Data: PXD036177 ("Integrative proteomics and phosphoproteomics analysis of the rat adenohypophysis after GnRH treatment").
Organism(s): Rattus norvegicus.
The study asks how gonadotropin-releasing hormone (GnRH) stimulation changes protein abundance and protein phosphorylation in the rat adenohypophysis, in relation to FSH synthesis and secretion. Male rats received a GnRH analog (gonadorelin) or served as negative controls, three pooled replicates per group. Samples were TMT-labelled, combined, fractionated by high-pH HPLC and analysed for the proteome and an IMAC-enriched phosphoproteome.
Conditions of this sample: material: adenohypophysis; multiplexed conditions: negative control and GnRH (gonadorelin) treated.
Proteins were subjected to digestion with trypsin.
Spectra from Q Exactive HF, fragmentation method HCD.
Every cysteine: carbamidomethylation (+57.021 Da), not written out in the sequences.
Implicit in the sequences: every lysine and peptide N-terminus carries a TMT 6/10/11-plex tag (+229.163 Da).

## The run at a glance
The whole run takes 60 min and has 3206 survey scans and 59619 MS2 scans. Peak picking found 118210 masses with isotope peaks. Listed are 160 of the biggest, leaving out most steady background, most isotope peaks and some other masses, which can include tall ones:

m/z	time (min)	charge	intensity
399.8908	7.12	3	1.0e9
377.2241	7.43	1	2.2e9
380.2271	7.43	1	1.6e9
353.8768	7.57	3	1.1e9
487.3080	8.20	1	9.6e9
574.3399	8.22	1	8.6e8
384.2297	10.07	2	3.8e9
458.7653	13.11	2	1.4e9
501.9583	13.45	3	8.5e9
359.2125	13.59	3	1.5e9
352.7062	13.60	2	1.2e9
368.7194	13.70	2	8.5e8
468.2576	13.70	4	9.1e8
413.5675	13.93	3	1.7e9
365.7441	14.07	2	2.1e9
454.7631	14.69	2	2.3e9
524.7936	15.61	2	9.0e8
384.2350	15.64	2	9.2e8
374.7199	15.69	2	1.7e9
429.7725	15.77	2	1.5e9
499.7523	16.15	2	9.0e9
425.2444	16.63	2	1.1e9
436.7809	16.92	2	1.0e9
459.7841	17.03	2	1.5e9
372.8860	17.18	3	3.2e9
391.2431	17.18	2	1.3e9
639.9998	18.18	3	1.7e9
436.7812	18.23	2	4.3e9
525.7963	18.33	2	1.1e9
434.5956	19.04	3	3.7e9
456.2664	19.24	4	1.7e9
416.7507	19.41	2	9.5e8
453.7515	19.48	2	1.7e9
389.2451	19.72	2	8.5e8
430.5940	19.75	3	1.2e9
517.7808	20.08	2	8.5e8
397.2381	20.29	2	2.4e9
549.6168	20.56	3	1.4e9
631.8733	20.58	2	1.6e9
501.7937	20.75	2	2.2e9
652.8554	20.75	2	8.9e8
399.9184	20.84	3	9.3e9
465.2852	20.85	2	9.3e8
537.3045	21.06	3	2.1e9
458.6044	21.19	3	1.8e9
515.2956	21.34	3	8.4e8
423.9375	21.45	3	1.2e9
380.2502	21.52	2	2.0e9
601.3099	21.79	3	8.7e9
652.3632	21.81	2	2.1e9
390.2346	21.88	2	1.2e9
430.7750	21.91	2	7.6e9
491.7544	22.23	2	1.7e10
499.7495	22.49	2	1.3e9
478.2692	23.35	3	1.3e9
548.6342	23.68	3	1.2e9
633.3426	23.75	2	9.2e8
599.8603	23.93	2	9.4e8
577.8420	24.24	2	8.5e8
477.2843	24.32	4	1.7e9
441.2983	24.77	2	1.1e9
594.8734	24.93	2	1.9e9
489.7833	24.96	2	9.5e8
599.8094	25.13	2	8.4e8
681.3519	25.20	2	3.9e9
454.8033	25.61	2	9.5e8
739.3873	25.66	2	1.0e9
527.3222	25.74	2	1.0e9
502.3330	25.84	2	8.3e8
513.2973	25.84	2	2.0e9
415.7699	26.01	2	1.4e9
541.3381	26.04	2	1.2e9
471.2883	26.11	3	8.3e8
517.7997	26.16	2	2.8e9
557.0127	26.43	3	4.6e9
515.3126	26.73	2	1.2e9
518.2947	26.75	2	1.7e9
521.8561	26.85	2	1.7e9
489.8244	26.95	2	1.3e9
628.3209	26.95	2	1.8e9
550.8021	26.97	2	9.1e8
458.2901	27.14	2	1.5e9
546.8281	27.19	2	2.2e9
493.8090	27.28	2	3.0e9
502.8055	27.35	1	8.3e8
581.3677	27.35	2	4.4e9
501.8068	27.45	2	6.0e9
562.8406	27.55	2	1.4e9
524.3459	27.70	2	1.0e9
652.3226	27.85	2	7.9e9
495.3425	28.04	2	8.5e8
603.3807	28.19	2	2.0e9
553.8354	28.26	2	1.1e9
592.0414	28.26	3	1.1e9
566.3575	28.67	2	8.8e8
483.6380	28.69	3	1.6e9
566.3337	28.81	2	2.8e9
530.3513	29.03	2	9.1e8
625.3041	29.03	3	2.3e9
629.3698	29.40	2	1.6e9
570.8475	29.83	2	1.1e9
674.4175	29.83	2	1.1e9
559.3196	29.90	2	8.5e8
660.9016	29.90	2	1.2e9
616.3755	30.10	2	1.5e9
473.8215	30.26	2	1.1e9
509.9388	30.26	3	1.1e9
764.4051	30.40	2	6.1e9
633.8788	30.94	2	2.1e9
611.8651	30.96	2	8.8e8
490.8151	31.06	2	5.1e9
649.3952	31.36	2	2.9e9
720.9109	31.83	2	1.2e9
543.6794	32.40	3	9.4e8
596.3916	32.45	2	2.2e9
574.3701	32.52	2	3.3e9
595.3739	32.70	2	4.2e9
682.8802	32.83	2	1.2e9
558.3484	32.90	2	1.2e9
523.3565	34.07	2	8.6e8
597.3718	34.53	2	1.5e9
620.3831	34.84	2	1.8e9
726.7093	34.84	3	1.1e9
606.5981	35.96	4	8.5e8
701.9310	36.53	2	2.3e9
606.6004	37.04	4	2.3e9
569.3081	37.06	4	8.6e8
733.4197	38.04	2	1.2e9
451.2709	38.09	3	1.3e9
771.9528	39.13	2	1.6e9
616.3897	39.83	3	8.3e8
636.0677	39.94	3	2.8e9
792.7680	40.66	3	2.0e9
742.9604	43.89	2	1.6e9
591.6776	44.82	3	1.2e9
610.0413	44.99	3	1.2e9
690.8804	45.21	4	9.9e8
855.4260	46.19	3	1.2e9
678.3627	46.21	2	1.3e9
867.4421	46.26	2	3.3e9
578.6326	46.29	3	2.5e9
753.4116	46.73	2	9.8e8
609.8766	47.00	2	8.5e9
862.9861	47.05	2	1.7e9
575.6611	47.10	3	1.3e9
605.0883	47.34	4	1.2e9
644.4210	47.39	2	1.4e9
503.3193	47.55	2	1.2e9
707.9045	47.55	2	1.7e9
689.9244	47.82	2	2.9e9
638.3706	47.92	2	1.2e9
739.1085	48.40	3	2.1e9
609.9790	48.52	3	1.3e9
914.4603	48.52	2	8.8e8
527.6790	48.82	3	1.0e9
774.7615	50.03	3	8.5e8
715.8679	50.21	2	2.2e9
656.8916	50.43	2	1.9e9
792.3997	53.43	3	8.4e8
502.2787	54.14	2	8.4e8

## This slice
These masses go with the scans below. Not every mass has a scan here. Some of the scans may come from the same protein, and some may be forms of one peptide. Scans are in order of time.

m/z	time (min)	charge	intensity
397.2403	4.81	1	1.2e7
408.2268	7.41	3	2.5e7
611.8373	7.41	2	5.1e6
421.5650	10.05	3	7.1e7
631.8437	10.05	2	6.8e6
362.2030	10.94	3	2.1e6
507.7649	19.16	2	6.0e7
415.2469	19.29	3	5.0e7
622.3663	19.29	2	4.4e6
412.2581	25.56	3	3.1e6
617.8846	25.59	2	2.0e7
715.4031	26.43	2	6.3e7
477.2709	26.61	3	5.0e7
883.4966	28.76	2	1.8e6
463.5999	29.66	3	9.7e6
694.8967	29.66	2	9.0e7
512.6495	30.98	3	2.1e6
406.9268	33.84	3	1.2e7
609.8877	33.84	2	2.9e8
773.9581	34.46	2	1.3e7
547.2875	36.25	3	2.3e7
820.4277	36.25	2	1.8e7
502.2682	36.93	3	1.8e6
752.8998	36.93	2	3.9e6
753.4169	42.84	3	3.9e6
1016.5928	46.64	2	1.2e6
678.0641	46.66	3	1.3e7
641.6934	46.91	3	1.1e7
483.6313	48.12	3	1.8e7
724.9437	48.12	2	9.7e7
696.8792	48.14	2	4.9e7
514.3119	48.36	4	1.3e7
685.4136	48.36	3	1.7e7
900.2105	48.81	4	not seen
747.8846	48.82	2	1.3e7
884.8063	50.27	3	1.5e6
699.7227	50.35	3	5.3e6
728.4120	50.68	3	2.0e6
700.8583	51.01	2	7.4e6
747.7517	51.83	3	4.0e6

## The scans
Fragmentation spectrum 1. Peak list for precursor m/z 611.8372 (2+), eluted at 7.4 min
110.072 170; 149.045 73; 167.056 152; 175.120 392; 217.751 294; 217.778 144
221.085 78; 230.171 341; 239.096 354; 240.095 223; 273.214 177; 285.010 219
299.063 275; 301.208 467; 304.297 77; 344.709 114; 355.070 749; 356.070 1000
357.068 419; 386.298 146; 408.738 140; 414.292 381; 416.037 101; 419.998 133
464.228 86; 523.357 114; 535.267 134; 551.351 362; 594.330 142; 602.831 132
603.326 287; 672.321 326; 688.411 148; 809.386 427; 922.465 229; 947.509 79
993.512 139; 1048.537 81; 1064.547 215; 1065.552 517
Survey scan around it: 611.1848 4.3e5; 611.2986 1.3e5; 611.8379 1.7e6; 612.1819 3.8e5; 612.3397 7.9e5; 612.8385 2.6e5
Fragment annotation:
175.12  y1
464.23  y4
535.27  y5
672.32  y6
809.39  y7
922.47  y8
301.21  b1
414.29  b2
551.35  b3
688.41  b4
344.71  b4++
408.74  b6++
947.51  b7
273.21  a1
386.30  a2
523.36  a3
602.83  precursor-H2O++
603.33  precursor-NH3++
110.07  immonium H
230.17  intact tag
Likeliest peptide: AIHHAGMTR (0.99)
Protein: U5 small nuclear ribonucleoprotein 200 kDa helicase (Snrnp200, F1LNJ2)

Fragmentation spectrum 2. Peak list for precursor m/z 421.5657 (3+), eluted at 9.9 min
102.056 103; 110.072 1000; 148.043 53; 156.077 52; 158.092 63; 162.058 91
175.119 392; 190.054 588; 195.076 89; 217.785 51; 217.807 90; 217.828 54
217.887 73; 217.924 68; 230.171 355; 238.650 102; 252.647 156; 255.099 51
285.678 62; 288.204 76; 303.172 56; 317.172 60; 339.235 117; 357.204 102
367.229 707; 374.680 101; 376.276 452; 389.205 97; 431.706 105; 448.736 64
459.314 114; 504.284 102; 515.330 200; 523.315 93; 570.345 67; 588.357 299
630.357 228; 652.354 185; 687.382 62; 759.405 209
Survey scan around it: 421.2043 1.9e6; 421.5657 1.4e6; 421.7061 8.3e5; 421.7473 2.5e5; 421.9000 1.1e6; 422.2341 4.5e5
Fragment annotation:
175.12  y1
288.20  y2
515.33  y4
630.36  y5
759.41  y6
448.74  y7++
367.23  b1
504.28  b2
252.65  b2++
317.17  b3++
374.68  b4++
431.71  b5++
158.09  y1-NH3
339.24  a1
102.06  immonium E
110.07  immonium H
230.17  intact tag
Likeliest peptide: HHEDNLLR (0.99)
Protein: U5 small nuclear ribonucleoprotein 200 kDa helicase (Snrnp200, F1LNJ2)

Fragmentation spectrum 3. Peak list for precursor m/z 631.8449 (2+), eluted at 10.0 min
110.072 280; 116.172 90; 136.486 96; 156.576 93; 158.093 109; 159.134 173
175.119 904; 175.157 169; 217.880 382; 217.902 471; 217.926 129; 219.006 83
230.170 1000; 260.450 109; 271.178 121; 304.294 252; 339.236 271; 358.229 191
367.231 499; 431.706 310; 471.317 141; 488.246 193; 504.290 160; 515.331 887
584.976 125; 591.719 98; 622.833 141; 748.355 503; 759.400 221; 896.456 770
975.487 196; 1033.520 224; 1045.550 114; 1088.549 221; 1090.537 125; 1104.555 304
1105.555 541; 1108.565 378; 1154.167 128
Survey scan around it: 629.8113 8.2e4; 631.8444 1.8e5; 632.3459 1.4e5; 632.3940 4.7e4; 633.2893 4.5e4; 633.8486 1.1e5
Same neutral mass as scan 2, at another charge and at about the same time. Shared peaks include scan 2's b1, b2, b5++, y1, y4 and y6.
Fragment annotation:
175.12  y1
515.33  y4
759.40  y6
896.46  y7
367.23  b1
504.29  b2
748.36  b4
431.71  b5++
975.49  b6
488.25  b6++
158.09  y1-NH3
271.18  y2-NH3
339.24  a1
622.83  precursor-H2O++
110.07  immonium H
230.17  intact tag
Likeliest peptide: HHEDNLLR (0.99)
Protein: U5 small nuclear ribonucleoprotein 200 kDa helicase (Snrnp200, F1LNJ2)

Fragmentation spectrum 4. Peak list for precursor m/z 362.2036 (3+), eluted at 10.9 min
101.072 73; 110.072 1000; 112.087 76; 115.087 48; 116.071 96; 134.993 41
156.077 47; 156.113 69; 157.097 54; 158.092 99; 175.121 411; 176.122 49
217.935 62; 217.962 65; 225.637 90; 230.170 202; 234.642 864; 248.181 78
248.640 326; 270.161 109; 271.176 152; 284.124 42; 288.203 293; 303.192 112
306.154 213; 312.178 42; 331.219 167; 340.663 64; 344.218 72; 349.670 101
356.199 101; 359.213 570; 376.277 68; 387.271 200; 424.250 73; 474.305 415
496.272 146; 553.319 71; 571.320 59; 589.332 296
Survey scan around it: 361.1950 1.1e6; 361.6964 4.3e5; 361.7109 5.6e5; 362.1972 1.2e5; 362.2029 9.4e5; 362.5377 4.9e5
Fragment annotation:
175.12  y1
288.20  y2
387.27  y3
474.31  y4
589.33  y5
359.21  b1
496.27  b2
248.64  b2++
306.15  b3++
349.67  b4++
158.09  y1-NH3
271.18  y2-NH3
571.32  y5-H2O
340.66  b4-H2O++
331.22  a1
356.20  precursor-H2O+++
110.07  immonium H
112.09  immonium R-NH3
230.17  intact tag
Likeliest peptide: EHDSVLR (0.99)
Protein: Aspartate aminotransferase, cytoplasmic (Got1, P13221)

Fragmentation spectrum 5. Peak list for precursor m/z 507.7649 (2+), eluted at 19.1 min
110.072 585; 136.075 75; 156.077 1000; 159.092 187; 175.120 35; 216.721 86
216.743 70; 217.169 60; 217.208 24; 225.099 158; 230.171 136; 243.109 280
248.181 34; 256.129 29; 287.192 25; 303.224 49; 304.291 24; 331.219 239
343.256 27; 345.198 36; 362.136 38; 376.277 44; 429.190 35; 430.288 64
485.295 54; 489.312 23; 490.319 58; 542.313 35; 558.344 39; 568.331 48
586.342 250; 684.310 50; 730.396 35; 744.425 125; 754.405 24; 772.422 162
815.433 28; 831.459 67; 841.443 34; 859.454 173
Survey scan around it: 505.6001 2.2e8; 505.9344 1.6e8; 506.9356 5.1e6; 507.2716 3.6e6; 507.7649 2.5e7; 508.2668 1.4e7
Fragment annotation:
156.08  y1
243.11  y2
429.19  y3
684.31  y6
331.22  b1
485.30  b3
586.34  b4
772.42  b5
859.45  b6
225.10  y2-H2O
568.33  b4-H2O
754.41  b5-H2O
841.44  b6-H2O
303.22  a1
558.34  a4
744.43  a5
831.46  a6
256.13  internal-PGT
110.07  immonium H
159.09  immonium W
230.17  intact tag
Likeliest peptide: TPGTWSH (0.95)
Protein: Aspartate aminotransferase, cytoplasmic (Got1, P13221)

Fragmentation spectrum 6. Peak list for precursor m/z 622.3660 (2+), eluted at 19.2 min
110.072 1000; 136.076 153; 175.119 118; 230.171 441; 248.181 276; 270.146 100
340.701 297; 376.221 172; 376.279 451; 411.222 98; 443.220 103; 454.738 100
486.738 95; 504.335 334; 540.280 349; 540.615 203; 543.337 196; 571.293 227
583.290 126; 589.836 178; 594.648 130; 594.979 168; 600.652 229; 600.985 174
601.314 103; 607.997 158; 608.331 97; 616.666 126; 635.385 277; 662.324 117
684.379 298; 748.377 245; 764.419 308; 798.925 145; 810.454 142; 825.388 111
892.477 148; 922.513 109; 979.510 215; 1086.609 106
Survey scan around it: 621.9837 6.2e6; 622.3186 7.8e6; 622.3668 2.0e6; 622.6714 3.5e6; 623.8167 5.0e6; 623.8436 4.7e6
Fragment annotation:
376.28  y1
504.34  y3
110.07  immonium H
230.17  intact tag
Likeliest peptide: IMEHAGK (0.85)
Protein: U5 small nuclear ribonucleoprotein 200 kDa helicase (Snrnp200, F1LNJ2)
Apparently also in the isolation window: M(ox)EELHSQEMQK [z=3] - b4 748.38, y4 764.42, y5 892.48, y6 979.51

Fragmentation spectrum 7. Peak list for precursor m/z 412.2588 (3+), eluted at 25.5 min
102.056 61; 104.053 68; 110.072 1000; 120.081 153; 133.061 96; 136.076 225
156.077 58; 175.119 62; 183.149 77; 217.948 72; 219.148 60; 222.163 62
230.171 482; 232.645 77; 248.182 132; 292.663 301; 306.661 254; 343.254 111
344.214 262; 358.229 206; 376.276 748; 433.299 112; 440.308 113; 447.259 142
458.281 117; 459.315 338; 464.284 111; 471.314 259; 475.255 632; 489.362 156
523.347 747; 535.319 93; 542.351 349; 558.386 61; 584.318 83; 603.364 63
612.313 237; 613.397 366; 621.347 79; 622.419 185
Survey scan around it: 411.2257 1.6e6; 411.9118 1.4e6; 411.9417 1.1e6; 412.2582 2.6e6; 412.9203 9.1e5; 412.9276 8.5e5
Fragment annotation:
376.28  y1
358.23  b1
471.31  b2
542.35  b3
459.32  y2-CH4SO
558.39  y3-CH4SO
104.05  immonium M
230.17  intact tag
Likeliest peptide: QIAAVM(ox)K (0.99)
Protein: Aspartate aminotransferase, cytoplasmic (Got1, P13221)

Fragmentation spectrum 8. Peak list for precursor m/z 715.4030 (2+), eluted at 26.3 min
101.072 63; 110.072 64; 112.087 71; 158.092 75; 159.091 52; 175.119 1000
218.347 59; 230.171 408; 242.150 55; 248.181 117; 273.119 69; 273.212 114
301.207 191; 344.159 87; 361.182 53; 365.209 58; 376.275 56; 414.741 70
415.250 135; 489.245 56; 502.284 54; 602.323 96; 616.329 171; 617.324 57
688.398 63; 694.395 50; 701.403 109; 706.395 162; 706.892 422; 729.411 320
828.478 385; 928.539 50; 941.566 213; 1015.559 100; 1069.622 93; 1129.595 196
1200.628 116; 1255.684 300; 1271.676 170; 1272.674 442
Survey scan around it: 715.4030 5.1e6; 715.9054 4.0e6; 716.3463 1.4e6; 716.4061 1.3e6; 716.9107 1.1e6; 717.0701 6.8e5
Fragment annotation:
175.12  y1
361.18  y3
489.25  y4
602.32  y5
701.40  y6
1015.56  y9
1129.60  y10
301.21  b1
415.25  b2
502.28  b3
616.33  b4
729.41  b5
828.48  b6
941.57  b7
1069.62  b8
1255.68  b10
158.09  y1-NH3
273.12  y2-NH3
344.16  y3-NH3
273.21  a1
706.40  precursor-H2O++
706.89  precursor-NH3++
242.15  internal-LQ
101.07  immonium Q
112.09  immonium R-NH3
230.17  intact tag
Likeliest peptide: ANSNLVLQADR (0.99)
Protein: U5 small nuclear ribonucleoprotein 200 kDa helicase (Snrnp200, F1LNJ2)

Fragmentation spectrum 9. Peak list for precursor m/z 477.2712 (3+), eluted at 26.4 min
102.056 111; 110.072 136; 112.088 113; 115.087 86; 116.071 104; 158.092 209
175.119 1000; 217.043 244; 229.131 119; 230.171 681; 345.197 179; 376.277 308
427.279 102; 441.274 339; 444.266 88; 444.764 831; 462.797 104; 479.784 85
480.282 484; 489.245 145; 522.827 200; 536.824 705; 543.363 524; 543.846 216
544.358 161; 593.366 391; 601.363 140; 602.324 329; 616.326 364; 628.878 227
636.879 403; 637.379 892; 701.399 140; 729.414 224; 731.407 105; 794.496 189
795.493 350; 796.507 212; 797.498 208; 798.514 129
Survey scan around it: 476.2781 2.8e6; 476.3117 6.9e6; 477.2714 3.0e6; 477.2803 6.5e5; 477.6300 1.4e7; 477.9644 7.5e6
The same neutral mass as scan 8, in a different charge state and at about the same time. Shared peaks include that scan's b4, b5, y1, y4, y5 and y6.
Fragment annotation:
175.12  y1
489.25  y4
602.32  y5
701.40  y6
616.33  b4
729.41  b5
158.09  y1-NH3
112.09  immonium R-NH3
230.17  intact tag
Likeliest peptide: ANSNLVLQADR (0.99)
Protein: U5 small nuclear ribonucleoprotein 200 kDa helicase (Snrnp200, F1LNJ2)

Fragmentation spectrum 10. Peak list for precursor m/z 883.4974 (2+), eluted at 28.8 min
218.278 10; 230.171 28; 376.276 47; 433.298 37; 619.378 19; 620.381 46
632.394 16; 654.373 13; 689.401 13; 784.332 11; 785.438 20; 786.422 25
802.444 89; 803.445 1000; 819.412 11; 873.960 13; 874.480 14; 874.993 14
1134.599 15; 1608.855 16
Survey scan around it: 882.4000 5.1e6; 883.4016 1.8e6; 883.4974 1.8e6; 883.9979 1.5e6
Fragment annotation:
376.28  y1
632.39  y3
1134.60  b8
874.48  precursor-H2O++
874.99  precursor-NH3++
230.17  intact tag
Likeliest peptide: TIIQNPTDQQK, carrying a sodium ion in place of a proton (+21.982 Da) at an undetermined site (0.40)
Protein: Proliferation-associated protein 2G4 (Pa2g4, Q6AYD3), if the peptide is right

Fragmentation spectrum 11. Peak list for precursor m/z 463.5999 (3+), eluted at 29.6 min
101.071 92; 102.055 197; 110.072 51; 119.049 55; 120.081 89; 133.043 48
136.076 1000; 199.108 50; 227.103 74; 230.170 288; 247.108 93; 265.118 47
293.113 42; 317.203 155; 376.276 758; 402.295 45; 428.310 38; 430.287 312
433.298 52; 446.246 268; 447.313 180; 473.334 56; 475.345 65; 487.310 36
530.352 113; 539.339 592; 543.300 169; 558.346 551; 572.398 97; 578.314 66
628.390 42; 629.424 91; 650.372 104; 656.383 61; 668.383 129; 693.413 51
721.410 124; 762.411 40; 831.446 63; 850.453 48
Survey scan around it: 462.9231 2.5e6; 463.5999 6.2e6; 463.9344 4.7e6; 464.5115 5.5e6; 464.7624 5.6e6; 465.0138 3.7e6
Fragment annotation:
376.28  y1
539.34  y2
668.38  y3
831.45  y4
317.20  b1
430.29  b2
558.35  b3
721.41  b4
850.45  b5
650.37  y3-H2O
402.30  a2
530.35  a3
693.41  a4
265.12  internal-YE-CO
293.11  internal-YE
101.07  immonium Q
102.06  immonium E
136.08  immonium Y
230.17  intact tag
Likeliest peptide: SLQYEYK (0.99)
Protein: U5 small nuclear ribonucleoprotein 200 kDa helicase (Snrnp200, F1LNJ2)

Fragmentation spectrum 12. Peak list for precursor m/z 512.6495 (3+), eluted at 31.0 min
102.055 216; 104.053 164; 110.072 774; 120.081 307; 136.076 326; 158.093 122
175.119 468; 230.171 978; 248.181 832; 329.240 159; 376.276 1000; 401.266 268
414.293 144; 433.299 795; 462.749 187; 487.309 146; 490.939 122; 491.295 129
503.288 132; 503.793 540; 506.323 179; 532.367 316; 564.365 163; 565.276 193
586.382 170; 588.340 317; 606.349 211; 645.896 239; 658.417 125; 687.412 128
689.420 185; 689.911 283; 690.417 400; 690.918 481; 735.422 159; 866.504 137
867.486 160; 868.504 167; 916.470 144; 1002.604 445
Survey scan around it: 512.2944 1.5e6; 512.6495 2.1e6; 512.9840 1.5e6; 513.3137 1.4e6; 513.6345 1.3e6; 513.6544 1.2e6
Fragment annotation:
175.12  y1
735.42  y7
401.27  b3++
564.37  b7++
158.09  y1-NH3
136.08  immonium Y
230.17  intact tag
Likeliest peptide: KVN(deam)LGVGAYR (0.35)
Protein: Aspartate aminotransferase, cytoplasmic (Got1, P13221), if the peptide is right

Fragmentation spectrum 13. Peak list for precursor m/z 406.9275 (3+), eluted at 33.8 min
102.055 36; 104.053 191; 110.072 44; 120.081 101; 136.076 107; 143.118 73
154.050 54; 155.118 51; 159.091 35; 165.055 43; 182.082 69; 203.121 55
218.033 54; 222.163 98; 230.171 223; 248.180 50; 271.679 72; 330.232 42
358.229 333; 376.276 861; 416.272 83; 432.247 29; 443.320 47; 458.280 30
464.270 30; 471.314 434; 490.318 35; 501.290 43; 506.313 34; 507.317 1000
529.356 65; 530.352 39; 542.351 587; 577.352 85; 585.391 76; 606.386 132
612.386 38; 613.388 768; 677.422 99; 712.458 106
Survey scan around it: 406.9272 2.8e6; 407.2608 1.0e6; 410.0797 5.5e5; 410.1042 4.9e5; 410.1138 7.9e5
Against scan 7, the neutral mass is about 15.99 Da lighter. The peaks in common include scan 7's b1, b2, b3 and y1.
Fragment annotation:
376.28  y1
507.32  y2
606.39  y3
677.42  y4
358.23  b1
471.31  b2
542.35  b3
613.39  b4
712.46  b5
330.23  a1
443.32  a2
585.39  a4
104.05  immonium M
230.17  intact tag
Likeliest peptide: QIAAVMK (0.99)
Protein: Aspartate aminotransferase, cytoplasmic (Got1, P13221)

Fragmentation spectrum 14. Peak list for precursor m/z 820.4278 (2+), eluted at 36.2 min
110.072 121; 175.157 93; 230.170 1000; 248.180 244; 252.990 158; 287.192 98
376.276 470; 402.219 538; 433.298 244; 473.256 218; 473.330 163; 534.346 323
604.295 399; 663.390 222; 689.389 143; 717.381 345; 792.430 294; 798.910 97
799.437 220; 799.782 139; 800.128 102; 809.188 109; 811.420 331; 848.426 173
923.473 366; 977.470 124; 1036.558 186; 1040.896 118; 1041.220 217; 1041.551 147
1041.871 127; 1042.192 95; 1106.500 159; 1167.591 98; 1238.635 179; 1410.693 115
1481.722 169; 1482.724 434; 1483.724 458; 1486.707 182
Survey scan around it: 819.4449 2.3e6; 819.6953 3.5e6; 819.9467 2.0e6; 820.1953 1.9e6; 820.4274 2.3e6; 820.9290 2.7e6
Fragment annotation:
376.28  y1
433.30  y2
534.35  y3
663.39  y4
792.43  y5
923.47  y6
1036.56  y7
1167.59  y8
1238.64  y9
287.19  b1
402.22  b2
473.26  b3
604.30  b4
717.38  b5
848.43  b6
977.47  b7
1106.50  b8
689.39  a5
811.42  precursor-H2O++
230.17  intact tag
Likeliest peptide: GDAMIMEETGK (0.99)
Protein: Proliferation-associated protein 2G4 (Pa2g4, Q6AYD3)

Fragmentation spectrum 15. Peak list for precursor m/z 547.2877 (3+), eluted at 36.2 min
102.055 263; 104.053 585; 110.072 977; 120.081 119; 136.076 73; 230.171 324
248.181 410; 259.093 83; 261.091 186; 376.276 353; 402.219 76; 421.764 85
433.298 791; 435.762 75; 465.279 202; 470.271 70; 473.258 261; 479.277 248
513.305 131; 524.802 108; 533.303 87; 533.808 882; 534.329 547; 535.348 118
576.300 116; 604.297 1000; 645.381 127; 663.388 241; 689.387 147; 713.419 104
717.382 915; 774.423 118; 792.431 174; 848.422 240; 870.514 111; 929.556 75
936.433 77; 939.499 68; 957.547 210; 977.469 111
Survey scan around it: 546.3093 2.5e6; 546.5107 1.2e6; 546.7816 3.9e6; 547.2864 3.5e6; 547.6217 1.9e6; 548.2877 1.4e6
Same neutral mass as scan 14, at another charge and at about the same time. The peaks in common include that scan's b4, b5, b6, b7, y1, y2, y4 and y5.
Fragment annotation:
376.28  y1
433.30  y2
663.39  y4
792.43  y5
402.22  b2
473.26  b3
604.30  b4
717.38  b5
848.42  b6
977.47  b7
645.38  y4-H2O
774.42  y5-H2O
576.30  a4
689.39  a5
259.09  internal-EE
261.09  internal-ME
102.06  immonium E
104.05  immonium M
230.17  intact tag
Likeliest peptide: GDAMIMEETGK (0.99)
Protein: Proliferation-associated protein 2G4 (Pa2g4, Q6AYD3)

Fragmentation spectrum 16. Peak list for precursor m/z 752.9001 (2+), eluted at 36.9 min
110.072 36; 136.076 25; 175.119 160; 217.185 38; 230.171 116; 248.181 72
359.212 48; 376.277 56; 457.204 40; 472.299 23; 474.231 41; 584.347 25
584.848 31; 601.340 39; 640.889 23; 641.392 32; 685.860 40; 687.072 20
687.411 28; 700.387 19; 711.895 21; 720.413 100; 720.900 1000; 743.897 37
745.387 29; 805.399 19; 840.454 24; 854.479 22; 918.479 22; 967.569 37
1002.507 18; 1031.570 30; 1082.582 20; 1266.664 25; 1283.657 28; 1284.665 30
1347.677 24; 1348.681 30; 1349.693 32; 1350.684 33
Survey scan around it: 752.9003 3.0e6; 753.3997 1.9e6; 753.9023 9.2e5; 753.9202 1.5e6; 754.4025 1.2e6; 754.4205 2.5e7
Fragment annotation:
175.12  y1
474.23  y4
359.21  b1
472.30  b2
601.34  b3
805.40  b5
918.48  b6
1031.57  b7
457.20  y4-NH3
840.45  y8-CH4SO
1082.58  y10-CH4SO
854.48  b6-CH4SO
967.57  b7-CH4SO
720.90  precursor-CH4SO++
743.90  precursor-H2O++
230.17  intact tag
Likeliest peptide: ELEGM(ox)LLPSDR (0.99)
Protein: Protein OS-9 (Os9, Q5RKH6)

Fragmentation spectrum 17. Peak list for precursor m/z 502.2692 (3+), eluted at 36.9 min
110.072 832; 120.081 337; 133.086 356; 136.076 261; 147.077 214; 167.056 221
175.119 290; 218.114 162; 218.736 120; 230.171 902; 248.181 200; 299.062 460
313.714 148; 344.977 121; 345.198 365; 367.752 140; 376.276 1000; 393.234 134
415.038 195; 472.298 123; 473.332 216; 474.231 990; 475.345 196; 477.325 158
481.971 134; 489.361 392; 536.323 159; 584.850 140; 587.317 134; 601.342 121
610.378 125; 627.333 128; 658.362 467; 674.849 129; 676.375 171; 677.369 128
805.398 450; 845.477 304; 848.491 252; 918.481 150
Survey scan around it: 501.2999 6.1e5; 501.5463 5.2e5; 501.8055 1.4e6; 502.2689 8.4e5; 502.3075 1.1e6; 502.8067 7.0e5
Same neutral mass as scan 16, at another charge and at about the same time. Shared peaks include that scan's b2, b3, b5, b6, y1 and y4.
Fragment annotation:
175.12  y1
474.23  y4
587.32  y5
472.30  b2
601.34  b3
658.36  b4
805.40  b5
918.48  b6
230.17  intact tag
Likeliest peptide: ELEGM(ox)LLPSDR (0.99)
Protein: Protein OS-9 (Os9, Q5RKH6)

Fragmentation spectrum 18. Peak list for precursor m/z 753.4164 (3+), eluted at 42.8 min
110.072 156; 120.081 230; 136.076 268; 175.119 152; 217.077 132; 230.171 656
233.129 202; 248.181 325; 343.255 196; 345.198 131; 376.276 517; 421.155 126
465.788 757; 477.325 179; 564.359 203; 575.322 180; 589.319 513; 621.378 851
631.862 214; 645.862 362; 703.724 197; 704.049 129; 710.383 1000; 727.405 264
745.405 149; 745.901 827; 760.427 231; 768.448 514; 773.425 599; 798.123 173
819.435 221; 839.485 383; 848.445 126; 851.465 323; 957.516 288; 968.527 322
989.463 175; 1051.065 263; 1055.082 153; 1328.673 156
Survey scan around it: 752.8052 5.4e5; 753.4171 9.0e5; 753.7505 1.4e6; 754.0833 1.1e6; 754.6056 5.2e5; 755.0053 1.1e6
Fragment annotation:
376.28  y1
477.33  y2
564.36  y3
621.38  y4
768.45  y5
839.49  y6
968.53  y7
1328.67  y10
345.20  b1
465.79  b4++
589.32  b6++
645.86  b7++
710.38  b8++
745.90  b9++
819.44  b10++
120.08  immonium F
230.17  intact tag
Likeliest peptide: DKLDSCIEAFGSTK (0.99)
Protein: RNA polymerase I subunit E (Polr1e, F7ESP7)

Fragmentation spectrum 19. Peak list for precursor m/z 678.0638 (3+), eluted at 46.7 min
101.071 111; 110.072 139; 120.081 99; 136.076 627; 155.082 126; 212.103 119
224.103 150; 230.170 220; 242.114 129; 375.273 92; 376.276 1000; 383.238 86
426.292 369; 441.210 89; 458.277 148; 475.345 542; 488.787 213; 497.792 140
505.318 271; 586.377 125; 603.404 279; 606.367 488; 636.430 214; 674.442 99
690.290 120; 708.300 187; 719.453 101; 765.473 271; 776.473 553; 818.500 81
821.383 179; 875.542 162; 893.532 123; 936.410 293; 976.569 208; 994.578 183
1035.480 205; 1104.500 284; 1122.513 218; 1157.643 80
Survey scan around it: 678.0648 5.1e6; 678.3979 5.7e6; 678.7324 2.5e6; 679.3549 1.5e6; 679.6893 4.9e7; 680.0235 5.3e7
Fragment annotation:
376.28  y1
505.32  y2
606.37  y3
719.45  y4
776.47  y5
875.54  y6
426.29  b2
636.43  b4
765.47  b5
893.53  b6
994.58  b7
1157.64  b8
976.57  b7-H2O
101.07  immonium Q
136.08  immonium Y
230.17  intact tag
Likeliest peptide: PVPLEQTYVGITEK (0.99)
Protein: U5 small nuclear ribonucleoprotein 200 kDa helicase (Snrnp200, F1LNJ2)

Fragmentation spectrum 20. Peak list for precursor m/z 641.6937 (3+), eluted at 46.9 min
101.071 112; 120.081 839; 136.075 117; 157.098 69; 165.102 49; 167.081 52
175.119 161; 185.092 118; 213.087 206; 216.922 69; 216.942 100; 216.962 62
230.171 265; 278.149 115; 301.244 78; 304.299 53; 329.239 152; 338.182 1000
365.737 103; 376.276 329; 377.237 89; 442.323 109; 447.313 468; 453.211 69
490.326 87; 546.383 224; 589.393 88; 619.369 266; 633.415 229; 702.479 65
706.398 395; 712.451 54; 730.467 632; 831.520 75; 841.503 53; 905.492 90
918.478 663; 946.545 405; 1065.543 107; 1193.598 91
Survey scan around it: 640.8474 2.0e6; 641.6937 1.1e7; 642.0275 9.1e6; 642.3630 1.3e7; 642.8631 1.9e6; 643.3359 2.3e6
Fragment annotation:
376.28  y1
447.31  y2
546.38  y3
633.42  y4
730.47  y5
365.74  y5++
377.24  b1
490.33  b2
619.37  b3
706.40  b4
918.48  b6
1065.54  b7
1193.60  b8
712.45  y5-H2O
841.50  y6-NH3
157.10  internal-SP-CO
167.08  internal-SP-H2O
185.09  internal-SP
213.09  internal-PD
101.07  immonium Q
120.08  immonium F
230.17  intact tag
Likeliest peptide: FLESPDFQPSVAK (0.99)
Protein: Serine/threonine-protein phosphatase 2A 56 kDa regulatory subunit beta isoform (Ppp2r5b, Q80W83)

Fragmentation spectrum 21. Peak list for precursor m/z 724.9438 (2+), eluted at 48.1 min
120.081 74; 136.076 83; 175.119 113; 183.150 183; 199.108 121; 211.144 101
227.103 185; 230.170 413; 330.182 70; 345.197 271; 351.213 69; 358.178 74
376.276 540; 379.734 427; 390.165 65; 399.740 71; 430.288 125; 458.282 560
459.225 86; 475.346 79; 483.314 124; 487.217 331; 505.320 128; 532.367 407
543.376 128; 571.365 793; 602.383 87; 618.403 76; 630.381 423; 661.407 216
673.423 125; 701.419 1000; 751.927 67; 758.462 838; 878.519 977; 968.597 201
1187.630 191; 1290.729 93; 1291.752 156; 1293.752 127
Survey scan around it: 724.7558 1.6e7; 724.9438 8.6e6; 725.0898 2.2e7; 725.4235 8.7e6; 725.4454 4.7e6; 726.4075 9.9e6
Fragment annotation:
376.28  y1
505.32  y2
618.40  y3
878.52  y5
345.20  b1
458.28  b2
571.37  b3
430.29  a2
543.38  a3
136.08  immonium Y
230.17  intact tag
Likeliest peptide: DLIPYLEK (0.99)
Protein: U5 small nuclear ribonucleoprotein 200 kDa helicase (Snrnp200, F1LNJ2)

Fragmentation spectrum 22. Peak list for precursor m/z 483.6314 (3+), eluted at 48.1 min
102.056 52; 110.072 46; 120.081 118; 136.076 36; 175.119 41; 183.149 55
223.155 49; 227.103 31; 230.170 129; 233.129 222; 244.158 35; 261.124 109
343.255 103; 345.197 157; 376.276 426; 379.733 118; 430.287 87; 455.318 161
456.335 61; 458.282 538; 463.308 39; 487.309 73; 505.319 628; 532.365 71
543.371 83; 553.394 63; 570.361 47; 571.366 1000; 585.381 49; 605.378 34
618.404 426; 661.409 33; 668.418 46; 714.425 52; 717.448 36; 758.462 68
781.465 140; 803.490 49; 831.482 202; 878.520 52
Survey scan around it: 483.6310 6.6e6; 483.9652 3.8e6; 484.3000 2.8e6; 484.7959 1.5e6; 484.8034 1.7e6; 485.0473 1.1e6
The same neutral mass as scan 21, in a different charge state and at about the same time. The peaks in common include scan 21's b1, b2, b3, y1, y2, y3 and y5.
Fragment annotation:
376.28  y1
505.32  y2
618.40  y3
781.47  y4
878.52  y5
345.20  b1
458.28  b2
571.37  b3
668.42  b4
831.48  b5
487.31  y2-H2O
244.16  y2-H2O++
430.29  a2
543.37  a3
803.49  a5
233.13  internal-PY-CO
261.12  internal-PY
102.06  immonium E
136.08  immonium Y
230.17  intact tag
Likeliest peptide: DLIPYLEK (0.99)
Protein: U5 small nuclear ribonucleoprotein 200 kDa helicase (Snrnp200, F1LNJ2)

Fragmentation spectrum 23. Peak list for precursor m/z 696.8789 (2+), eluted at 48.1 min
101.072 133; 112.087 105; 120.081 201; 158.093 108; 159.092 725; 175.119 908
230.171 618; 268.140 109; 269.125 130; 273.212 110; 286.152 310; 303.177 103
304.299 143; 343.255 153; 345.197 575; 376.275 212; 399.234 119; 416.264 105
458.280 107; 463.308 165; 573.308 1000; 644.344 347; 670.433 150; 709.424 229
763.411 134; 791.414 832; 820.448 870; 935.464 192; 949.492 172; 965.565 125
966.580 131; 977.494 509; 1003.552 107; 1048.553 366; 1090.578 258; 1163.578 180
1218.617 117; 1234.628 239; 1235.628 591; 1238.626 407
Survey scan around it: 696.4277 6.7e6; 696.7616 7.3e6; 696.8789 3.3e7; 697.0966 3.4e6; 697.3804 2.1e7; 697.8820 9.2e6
Fragment annotation:
175.12  y1
303.18  y2
416.26  y3
820.45  y6
935.46  y7
1048.55  y8
345.20  b1
458.28  b2
573.31  b3
644.34  b4
791.41  b5
977.49  b6
1090.58  b7
158.09  y1-NH3
286.15  y2-NH3
399.23  y3-NH3
949.49  a6
101.07  immonium Q
112.09  immonium R-NH3
120.08  immonium F
159.09  immonium W
230.17  intact tag
Likeliest peptide: DIDAFWLQR (0.99)
Protein: U5 small nuclear ribonucleoprotein 200 kDa helicase (Snrnp200, F1LNJ2)

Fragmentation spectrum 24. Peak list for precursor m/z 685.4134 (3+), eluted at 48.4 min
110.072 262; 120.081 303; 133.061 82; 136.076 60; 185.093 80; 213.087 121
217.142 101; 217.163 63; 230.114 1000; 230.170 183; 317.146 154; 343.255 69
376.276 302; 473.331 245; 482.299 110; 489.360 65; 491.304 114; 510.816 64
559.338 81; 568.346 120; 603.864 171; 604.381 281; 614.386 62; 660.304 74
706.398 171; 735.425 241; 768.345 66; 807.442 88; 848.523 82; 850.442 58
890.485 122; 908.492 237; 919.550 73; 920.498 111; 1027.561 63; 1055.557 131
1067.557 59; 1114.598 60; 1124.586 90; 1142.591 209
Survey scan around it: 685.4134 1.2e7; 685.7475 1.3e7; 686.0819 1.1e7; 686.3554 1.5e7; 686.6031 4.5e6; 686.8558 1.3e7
Fragment annotation:
376.28  y1
491.30  y2
604.38  y3
735.43  y4
848.52  y5
919.55  y6
614.39  b3
482.30  b6++
568.35  b8++
603.86  b9++
559.34  b8-H2O++
110.07  immonium H
230.17  intact tag
Likeliest peptide: RLDLVHTAALMLDK (0.99)
Protein: U5 small nuclear ribonucleoprotein 200 kDa helicase (Snrnp200, F1LNJ2)

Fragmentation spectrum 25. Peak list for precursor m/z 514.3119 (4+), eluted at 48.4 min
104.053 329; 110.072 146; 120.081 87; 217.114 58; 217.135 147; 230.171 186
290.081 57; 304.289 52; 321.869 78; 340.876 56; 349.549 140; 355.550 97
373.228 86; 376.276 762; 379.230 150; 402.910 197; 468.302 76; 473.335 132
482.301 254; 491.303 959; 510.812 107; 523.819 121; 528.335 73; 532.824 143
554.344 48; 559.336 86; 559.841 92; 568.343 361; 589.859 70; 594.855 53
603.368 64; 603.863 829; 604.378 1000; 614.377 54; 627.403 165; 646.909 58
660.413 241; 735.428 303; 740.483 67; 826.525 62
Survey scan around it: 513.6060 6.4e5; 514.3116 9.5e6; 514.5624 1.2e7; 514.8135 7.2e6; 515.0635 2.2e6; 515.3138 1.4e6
The same neutral mass as scan 24, in a different charge state and at about the same time. The peaks in common include scan 24's b3, b6++, b8++, b9++, y1, y2 and y4.
Fragment annotation:
376.28  y1
491.30  y2
735.43  y4
614.38  b3
826.53  b5
482.30  b6++
321.87  b6+++
532.82  b7++
355.55  b7+++
568.34  b8++
379.23  b8+++
603.86  b9++
402.91  b9+++
523.82  b7-H2O++
559.34  b8-H2O++
594.86  b9-H2O++
104.05  immonium M
110.07  immonium H
230.17  intact tag
559.84  b8-H2O++ M+1
Likeliest peptide: RLDLVHTAALMLDK (0.99)
Protein: U5 small nuclear ribonucleoprotein 200 kDa helicase (Snrnp200, F1LNJ2)

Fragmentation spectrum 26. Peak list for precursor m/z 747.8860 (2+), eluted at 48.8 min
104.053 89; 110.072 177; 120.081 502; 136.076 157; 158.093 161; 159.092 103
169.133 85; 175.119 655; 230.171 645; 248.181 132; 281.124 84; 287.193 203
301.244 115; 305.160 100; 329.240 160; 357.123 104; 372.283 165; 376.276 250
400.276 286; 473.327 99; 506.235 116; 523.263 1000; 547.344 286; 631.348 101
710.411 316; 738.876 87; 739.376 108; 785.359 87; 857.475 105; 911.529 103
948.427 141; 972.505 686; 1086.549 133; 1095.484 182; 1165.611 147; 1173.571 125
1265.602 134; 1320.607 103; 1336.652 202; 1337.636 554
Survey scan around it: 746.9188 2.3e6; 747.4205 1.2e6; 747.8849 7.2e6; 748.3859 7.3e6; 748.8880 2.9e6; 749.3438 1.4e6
Fragment annotation:
175.12  y1
523.26  y4
785.36  y6
948.43  y7
1095.48  y8
287.19  b1
400.28  b2
547.34  b3
710.41  b4
857.48  b5
972.51  b6
1086.55  b7
1173.57  b8
158.09  y1-NH3
305.16  y2-NH3
506.24  y4-NH3
372.28  a2
738.88  precursor-H2O++
739.38  precursor-NH3++
120.08  immonium F
136.08  immonium Y
230.17  intact tag
Likeliest peptide: GLFYFDNSFR (0.99)
Protein: U5 small nuclear ribonucleoprotein 200 kDa helicase (Snrnp200, F1LNJ2)

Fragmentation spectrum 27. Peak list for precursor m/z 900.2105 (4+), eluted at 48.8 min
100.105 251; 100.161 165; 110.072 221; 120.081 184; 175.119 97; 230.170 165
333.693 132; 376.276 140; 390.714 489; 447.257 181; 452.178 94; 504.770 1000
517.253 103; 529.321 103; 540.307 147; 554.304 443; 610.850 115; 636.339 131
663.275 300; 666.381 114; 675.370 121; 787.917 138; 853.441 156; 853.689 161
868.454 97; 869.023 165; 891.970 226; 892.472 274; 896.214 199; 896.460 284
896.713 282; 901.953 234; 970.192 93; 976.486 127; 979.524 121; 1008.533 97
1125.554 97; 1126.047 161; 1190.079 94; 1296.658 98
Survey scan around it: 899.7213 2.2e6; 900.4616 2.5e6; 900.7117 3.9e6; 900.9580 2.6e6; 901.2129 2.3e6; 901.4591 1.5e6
Fragment annotation: none
Likeliest peptide: unassigned

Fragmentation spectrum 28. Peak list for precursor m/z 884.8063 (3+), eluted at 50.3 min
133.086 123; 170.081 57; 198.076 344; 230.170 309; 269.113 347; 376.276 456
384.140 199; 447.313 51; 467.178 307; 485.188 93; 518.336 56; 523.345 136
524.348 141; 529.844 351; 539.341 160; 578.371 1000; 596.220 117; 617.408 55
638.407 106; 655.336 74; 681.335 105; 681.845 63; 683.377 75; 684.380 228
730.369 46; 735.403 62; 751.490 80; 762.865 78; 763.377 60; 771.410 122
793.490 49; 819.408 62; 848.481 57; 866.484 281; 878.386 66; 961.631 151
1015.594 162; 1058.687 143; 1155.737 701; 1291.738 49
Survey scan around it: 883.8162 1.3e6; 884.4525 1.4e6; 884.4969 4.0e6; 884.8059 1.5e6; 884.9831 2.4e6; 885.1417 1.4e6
Fragment annotation:
1015.59  y9
1291.74  y11
681.34  b10++
762.87  b11++
819.41  b12++
230.17  intact tag
Likeliest peptide: IAN(deam)DHSLNHEYLPILGLAEFR (0.30) or IANDHSLN(deam)HEYLPILGLAEFR (0.25)
Protein: Aspartate aminotransferase, cytoplasmic (Got1, P13221), if the peptide is right

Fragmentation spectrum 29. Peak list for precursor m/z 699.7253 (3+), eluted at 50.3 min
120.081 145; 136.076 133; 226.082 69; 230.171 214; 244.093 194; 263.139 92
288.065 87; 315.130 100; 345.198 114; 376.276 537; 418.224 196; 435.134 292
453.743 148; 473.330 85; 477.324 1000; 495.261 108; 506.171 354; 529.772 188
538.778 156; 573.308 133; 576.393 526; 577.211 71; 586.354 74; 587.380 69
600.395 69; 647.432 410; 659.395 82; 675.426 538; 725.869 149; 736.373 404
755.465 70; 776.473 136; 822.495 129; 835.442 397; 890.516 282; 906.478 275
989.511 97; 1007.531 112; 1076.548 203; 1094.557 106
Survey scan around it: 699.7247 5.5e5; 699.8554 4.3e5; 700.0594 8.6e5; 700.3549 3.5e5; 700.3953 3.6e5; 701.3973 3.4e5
Fragment annotation:
376.28  y1
477.32  y2
576.39  y3
647.43  y4
776.47  y5
890.52  y6
345.20  b1
573.31  b3
736.37  b4
835.44  b5
906.48  b6
1007.53  b7
1094.56  b8
989.51  b7-H2O
1076.55  b8-H2O
226.08  internal-NE-H2O
244.09  internal-NE
263.14  internal-YV
315.13  internal-NEA
136.08  immonium Y
230.17  intact tag
Likeliest peptide: N(deam)LDYVATSINEAVTK (0.99)
Protein: Aspartate aminotransferase, cytoplasmic (Got1, P13221)

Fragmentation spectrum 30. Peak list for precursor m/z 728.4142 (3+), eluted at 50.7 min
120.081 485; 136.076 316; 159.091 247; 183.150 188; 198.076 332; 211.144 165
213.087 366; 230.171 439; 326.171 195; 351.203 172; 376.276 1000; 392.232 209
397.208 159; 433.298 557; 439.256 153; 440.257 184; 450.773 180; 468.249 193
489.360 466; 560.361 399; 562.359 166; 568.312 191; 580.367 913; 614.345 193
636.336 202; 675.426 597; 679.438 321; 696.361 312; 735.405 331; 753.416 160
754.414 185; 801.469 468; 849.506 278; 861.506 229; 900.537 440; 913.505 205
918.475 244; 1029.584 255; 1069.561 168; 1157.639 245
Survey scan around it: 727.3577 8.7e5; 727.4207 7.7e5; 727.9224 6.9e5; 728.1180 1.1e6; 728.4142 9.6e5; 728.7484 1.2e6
Fragment annotation:
376.28  y1
433.30  y2
580.37  y3
679.44  y4
913.51  y6
801.47  b6
900.54  b7
1029.58  b8
1157.64  b9
562.36  y3-H2O
849.51  y6-CH4SO
120.08  immonium F
230.17  intact tag
Likeliest peptide: ALQSTAVEQISM(ox)VFGK (0.99)
Protein: Atypical kinase COQ8A, mitochondrial (Coq8a, Q5BJQ0)

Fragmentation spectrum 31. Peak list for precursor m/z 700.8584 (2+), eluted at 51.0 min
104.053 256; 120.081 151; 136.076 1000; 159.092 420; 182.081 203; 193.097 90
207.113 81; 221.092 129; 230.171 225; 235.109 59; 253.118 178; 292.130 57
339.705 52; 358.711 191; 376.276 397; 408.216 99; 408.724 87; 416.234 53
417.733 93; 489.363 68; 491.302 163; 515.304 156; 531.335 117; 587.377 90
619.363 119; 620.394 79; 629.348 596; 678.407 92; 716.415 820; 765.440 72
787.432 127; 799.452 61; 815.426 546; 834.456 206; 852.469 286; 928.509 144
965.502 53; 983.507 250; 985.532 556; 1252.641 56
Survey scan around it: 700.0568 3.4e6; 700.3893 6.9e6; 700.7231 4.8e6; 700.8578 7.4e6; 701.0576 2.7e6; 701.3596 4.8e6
Fragment annotation:
182.08  y1
253.12  y2
416.23  b2
515.30  b3
629.35  b4
815.43  b5
928.51  b6
985.53  b7
235.11  y2-H2O
787.43  a5
193.10  internal-GY-CO
221.09  internal-GY
292.13  internal-GYA
136.08  immonium Y
159.09  immonium W
230.17  intact tag
Likeliest peptide: DAVNWLGYAY (0.99)
Protein: U5 small nuclear ribonucleoprotein 200 kDa helicase (Snrnp200, F1LNJ2)

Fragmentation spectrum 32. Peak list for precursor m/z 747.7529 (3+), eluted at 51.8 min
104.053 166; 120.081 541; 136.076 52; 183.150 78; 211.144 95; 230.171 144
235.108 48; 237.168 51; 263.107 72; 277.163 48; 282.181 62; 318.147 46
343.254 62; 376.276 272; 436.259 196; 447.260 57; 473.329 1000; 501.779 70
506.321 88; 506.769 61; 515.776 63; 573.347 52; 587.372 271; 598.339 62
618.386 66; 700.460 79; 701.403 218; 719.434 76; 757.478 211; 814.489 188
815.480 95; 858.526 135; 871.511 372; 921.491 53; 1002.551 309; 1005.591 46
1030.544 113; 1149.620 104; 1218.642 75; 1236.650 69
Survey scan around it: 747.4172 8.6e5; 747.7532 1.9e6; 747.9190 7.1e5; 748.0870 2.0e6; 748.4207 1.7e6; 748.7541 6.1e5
Fragment annotation:
376.28  y1
473.33  y2
237.17  y2++
587.37  y3
700.46  y4
757.48  y5
858.53  y6
1005.59  y7
343.25  b1
573.35  b3
701.40  b4
814.49  b5
871.51  b6
1002.55  b7
1149.62  b8
1236.65  b9
1218.64  b9-H2O
235.11  internal-FS
104.05  immonium M
120.08  immonium F
230.17  intact tag
Likeliest peptide: ITEQIGMFSFTGLNPK (0.99)
Protein: Aspartate aminotransferase, cytoplasmic (Got1, P13221)

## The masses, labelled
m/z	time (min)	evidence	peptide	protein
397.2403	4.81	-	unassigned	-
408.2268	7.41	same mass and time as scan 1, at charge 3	AIHHAGMTR	Snrnp200
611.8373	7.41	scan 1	AIHHAGMTR	Snrnp200
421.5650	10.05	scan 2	HHEDNLLR	Snrnp200
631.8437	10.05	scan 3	HHEDNLLR	Snrnp200
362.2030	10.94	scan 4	EHDSVLR	Got1
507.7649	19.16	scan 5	TPGTWSH	Got1
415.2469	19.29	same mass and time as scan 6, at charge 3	IMEHAGK	Snrnp200
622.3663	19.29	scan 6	IMEHAGK	Snrnp200
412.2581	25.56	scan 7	QIAAVM(ox)K	Got1
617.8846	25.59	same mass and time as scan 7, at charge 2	QIAAVM(ox)K	Got1
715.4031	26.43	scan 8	ANSNLVLQADR	Snrnp200
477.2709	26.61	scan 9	ANSNLVLQADR	Snrnp200
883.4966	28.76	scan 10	TIIQNPTDQQK with a sodium ion in place of a proton (+21.982 Da); the site is not settled (only a guess)	Pa2g4, if the peptide is right
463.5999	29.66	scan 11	SLQYEYK	Snrnp200
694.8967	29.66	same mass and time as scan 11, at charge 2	SLQYEYK	Snrnp200
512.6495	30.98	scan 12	KVN(deam)LGVGAYR (only a guess)	Got1, if the peptide is right
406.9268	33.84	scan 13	QIAAVMK	Got1
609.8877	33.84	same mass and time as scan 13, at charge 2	QIAAVMK	Got1
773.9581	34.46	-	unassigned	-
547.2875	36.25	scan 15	GDAMIMEETGK	Pa2g4
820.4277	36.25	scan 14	GDAMIMEETGK	Pa2g4
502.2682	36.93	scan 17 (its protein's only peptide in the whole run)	ELEGM(ox)LLPSDR	Os9 (rests on one peptide)
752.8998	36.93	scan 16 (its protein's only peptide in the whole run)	ELEGM(ox)LLPSDR	Os9 (rests on one peptide)
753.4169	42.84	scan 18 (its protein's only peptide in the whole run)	DKLDSCIEAFGSTK	Polr1e (rests on one peptide)
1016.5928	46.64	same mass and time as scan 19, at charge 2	PVPLEQTYVGITEK	Snrnp200
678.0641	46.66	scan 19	PVPLEQTYVGITEK	Snrnp200
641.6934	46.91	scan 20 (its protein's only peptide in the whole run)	FLESPDFQPSVAK	Ppp2r5b (rests on one peptide)
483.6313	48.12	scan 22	DLIPYLEK	Snrnp200
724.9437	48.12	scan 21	DLIPYLEK	Snrnp200
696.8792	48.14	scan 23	DIDAFWLQR	Snrnp200
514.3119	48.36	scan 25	RLDLVHTAALMLDK	Snrnp200
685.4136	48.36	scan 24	RLDLVHTAALMLDK	Snrnp200
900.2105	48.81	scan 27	unassigned	-
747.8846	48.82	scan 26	GLFYFDNSFR	Snrnp200
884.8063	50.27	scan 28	IAN(deam)DHSLNHEYLPILGLAEFR (only a guess)	Got1, if the peptide is right
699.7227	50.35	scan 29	N(deam)LDYVATSINEAVTK	Got1
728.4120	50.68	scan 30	ALQSTAVEQISM(ox)VFGK	Coq8a
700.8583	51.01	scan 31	DAVNWLGYAY	Snrnp200
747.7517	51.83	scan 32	ITEQIGMFSFTGLNPK	Got1

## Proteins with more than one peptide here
- Scans 1, 2, 3, 6, 8, 9, 11, 19, 21, 22, 23, 24, 25, 26 and 31: 11 peptides of U5 small nuclear ribonucleoprotein 200 kDa helicase (Snrnp200, F1LNJ2). These scans cover residues 8-25, 262-270, 672-695, 712-718, 783-791, 915-924, 953-966, 1599-1606 and 1865-1872 of its 2139 residues.
- Scans 4, 5, 7, 13, 29 and 32: 5 peptides of Aspartate aminotransferase, cytoplasmic (Got1, P13221). These scans cover residues 208-214, 277-283, 347-369 and 397-411 of its 413 residues. Scans 12 and 28 may belong here too.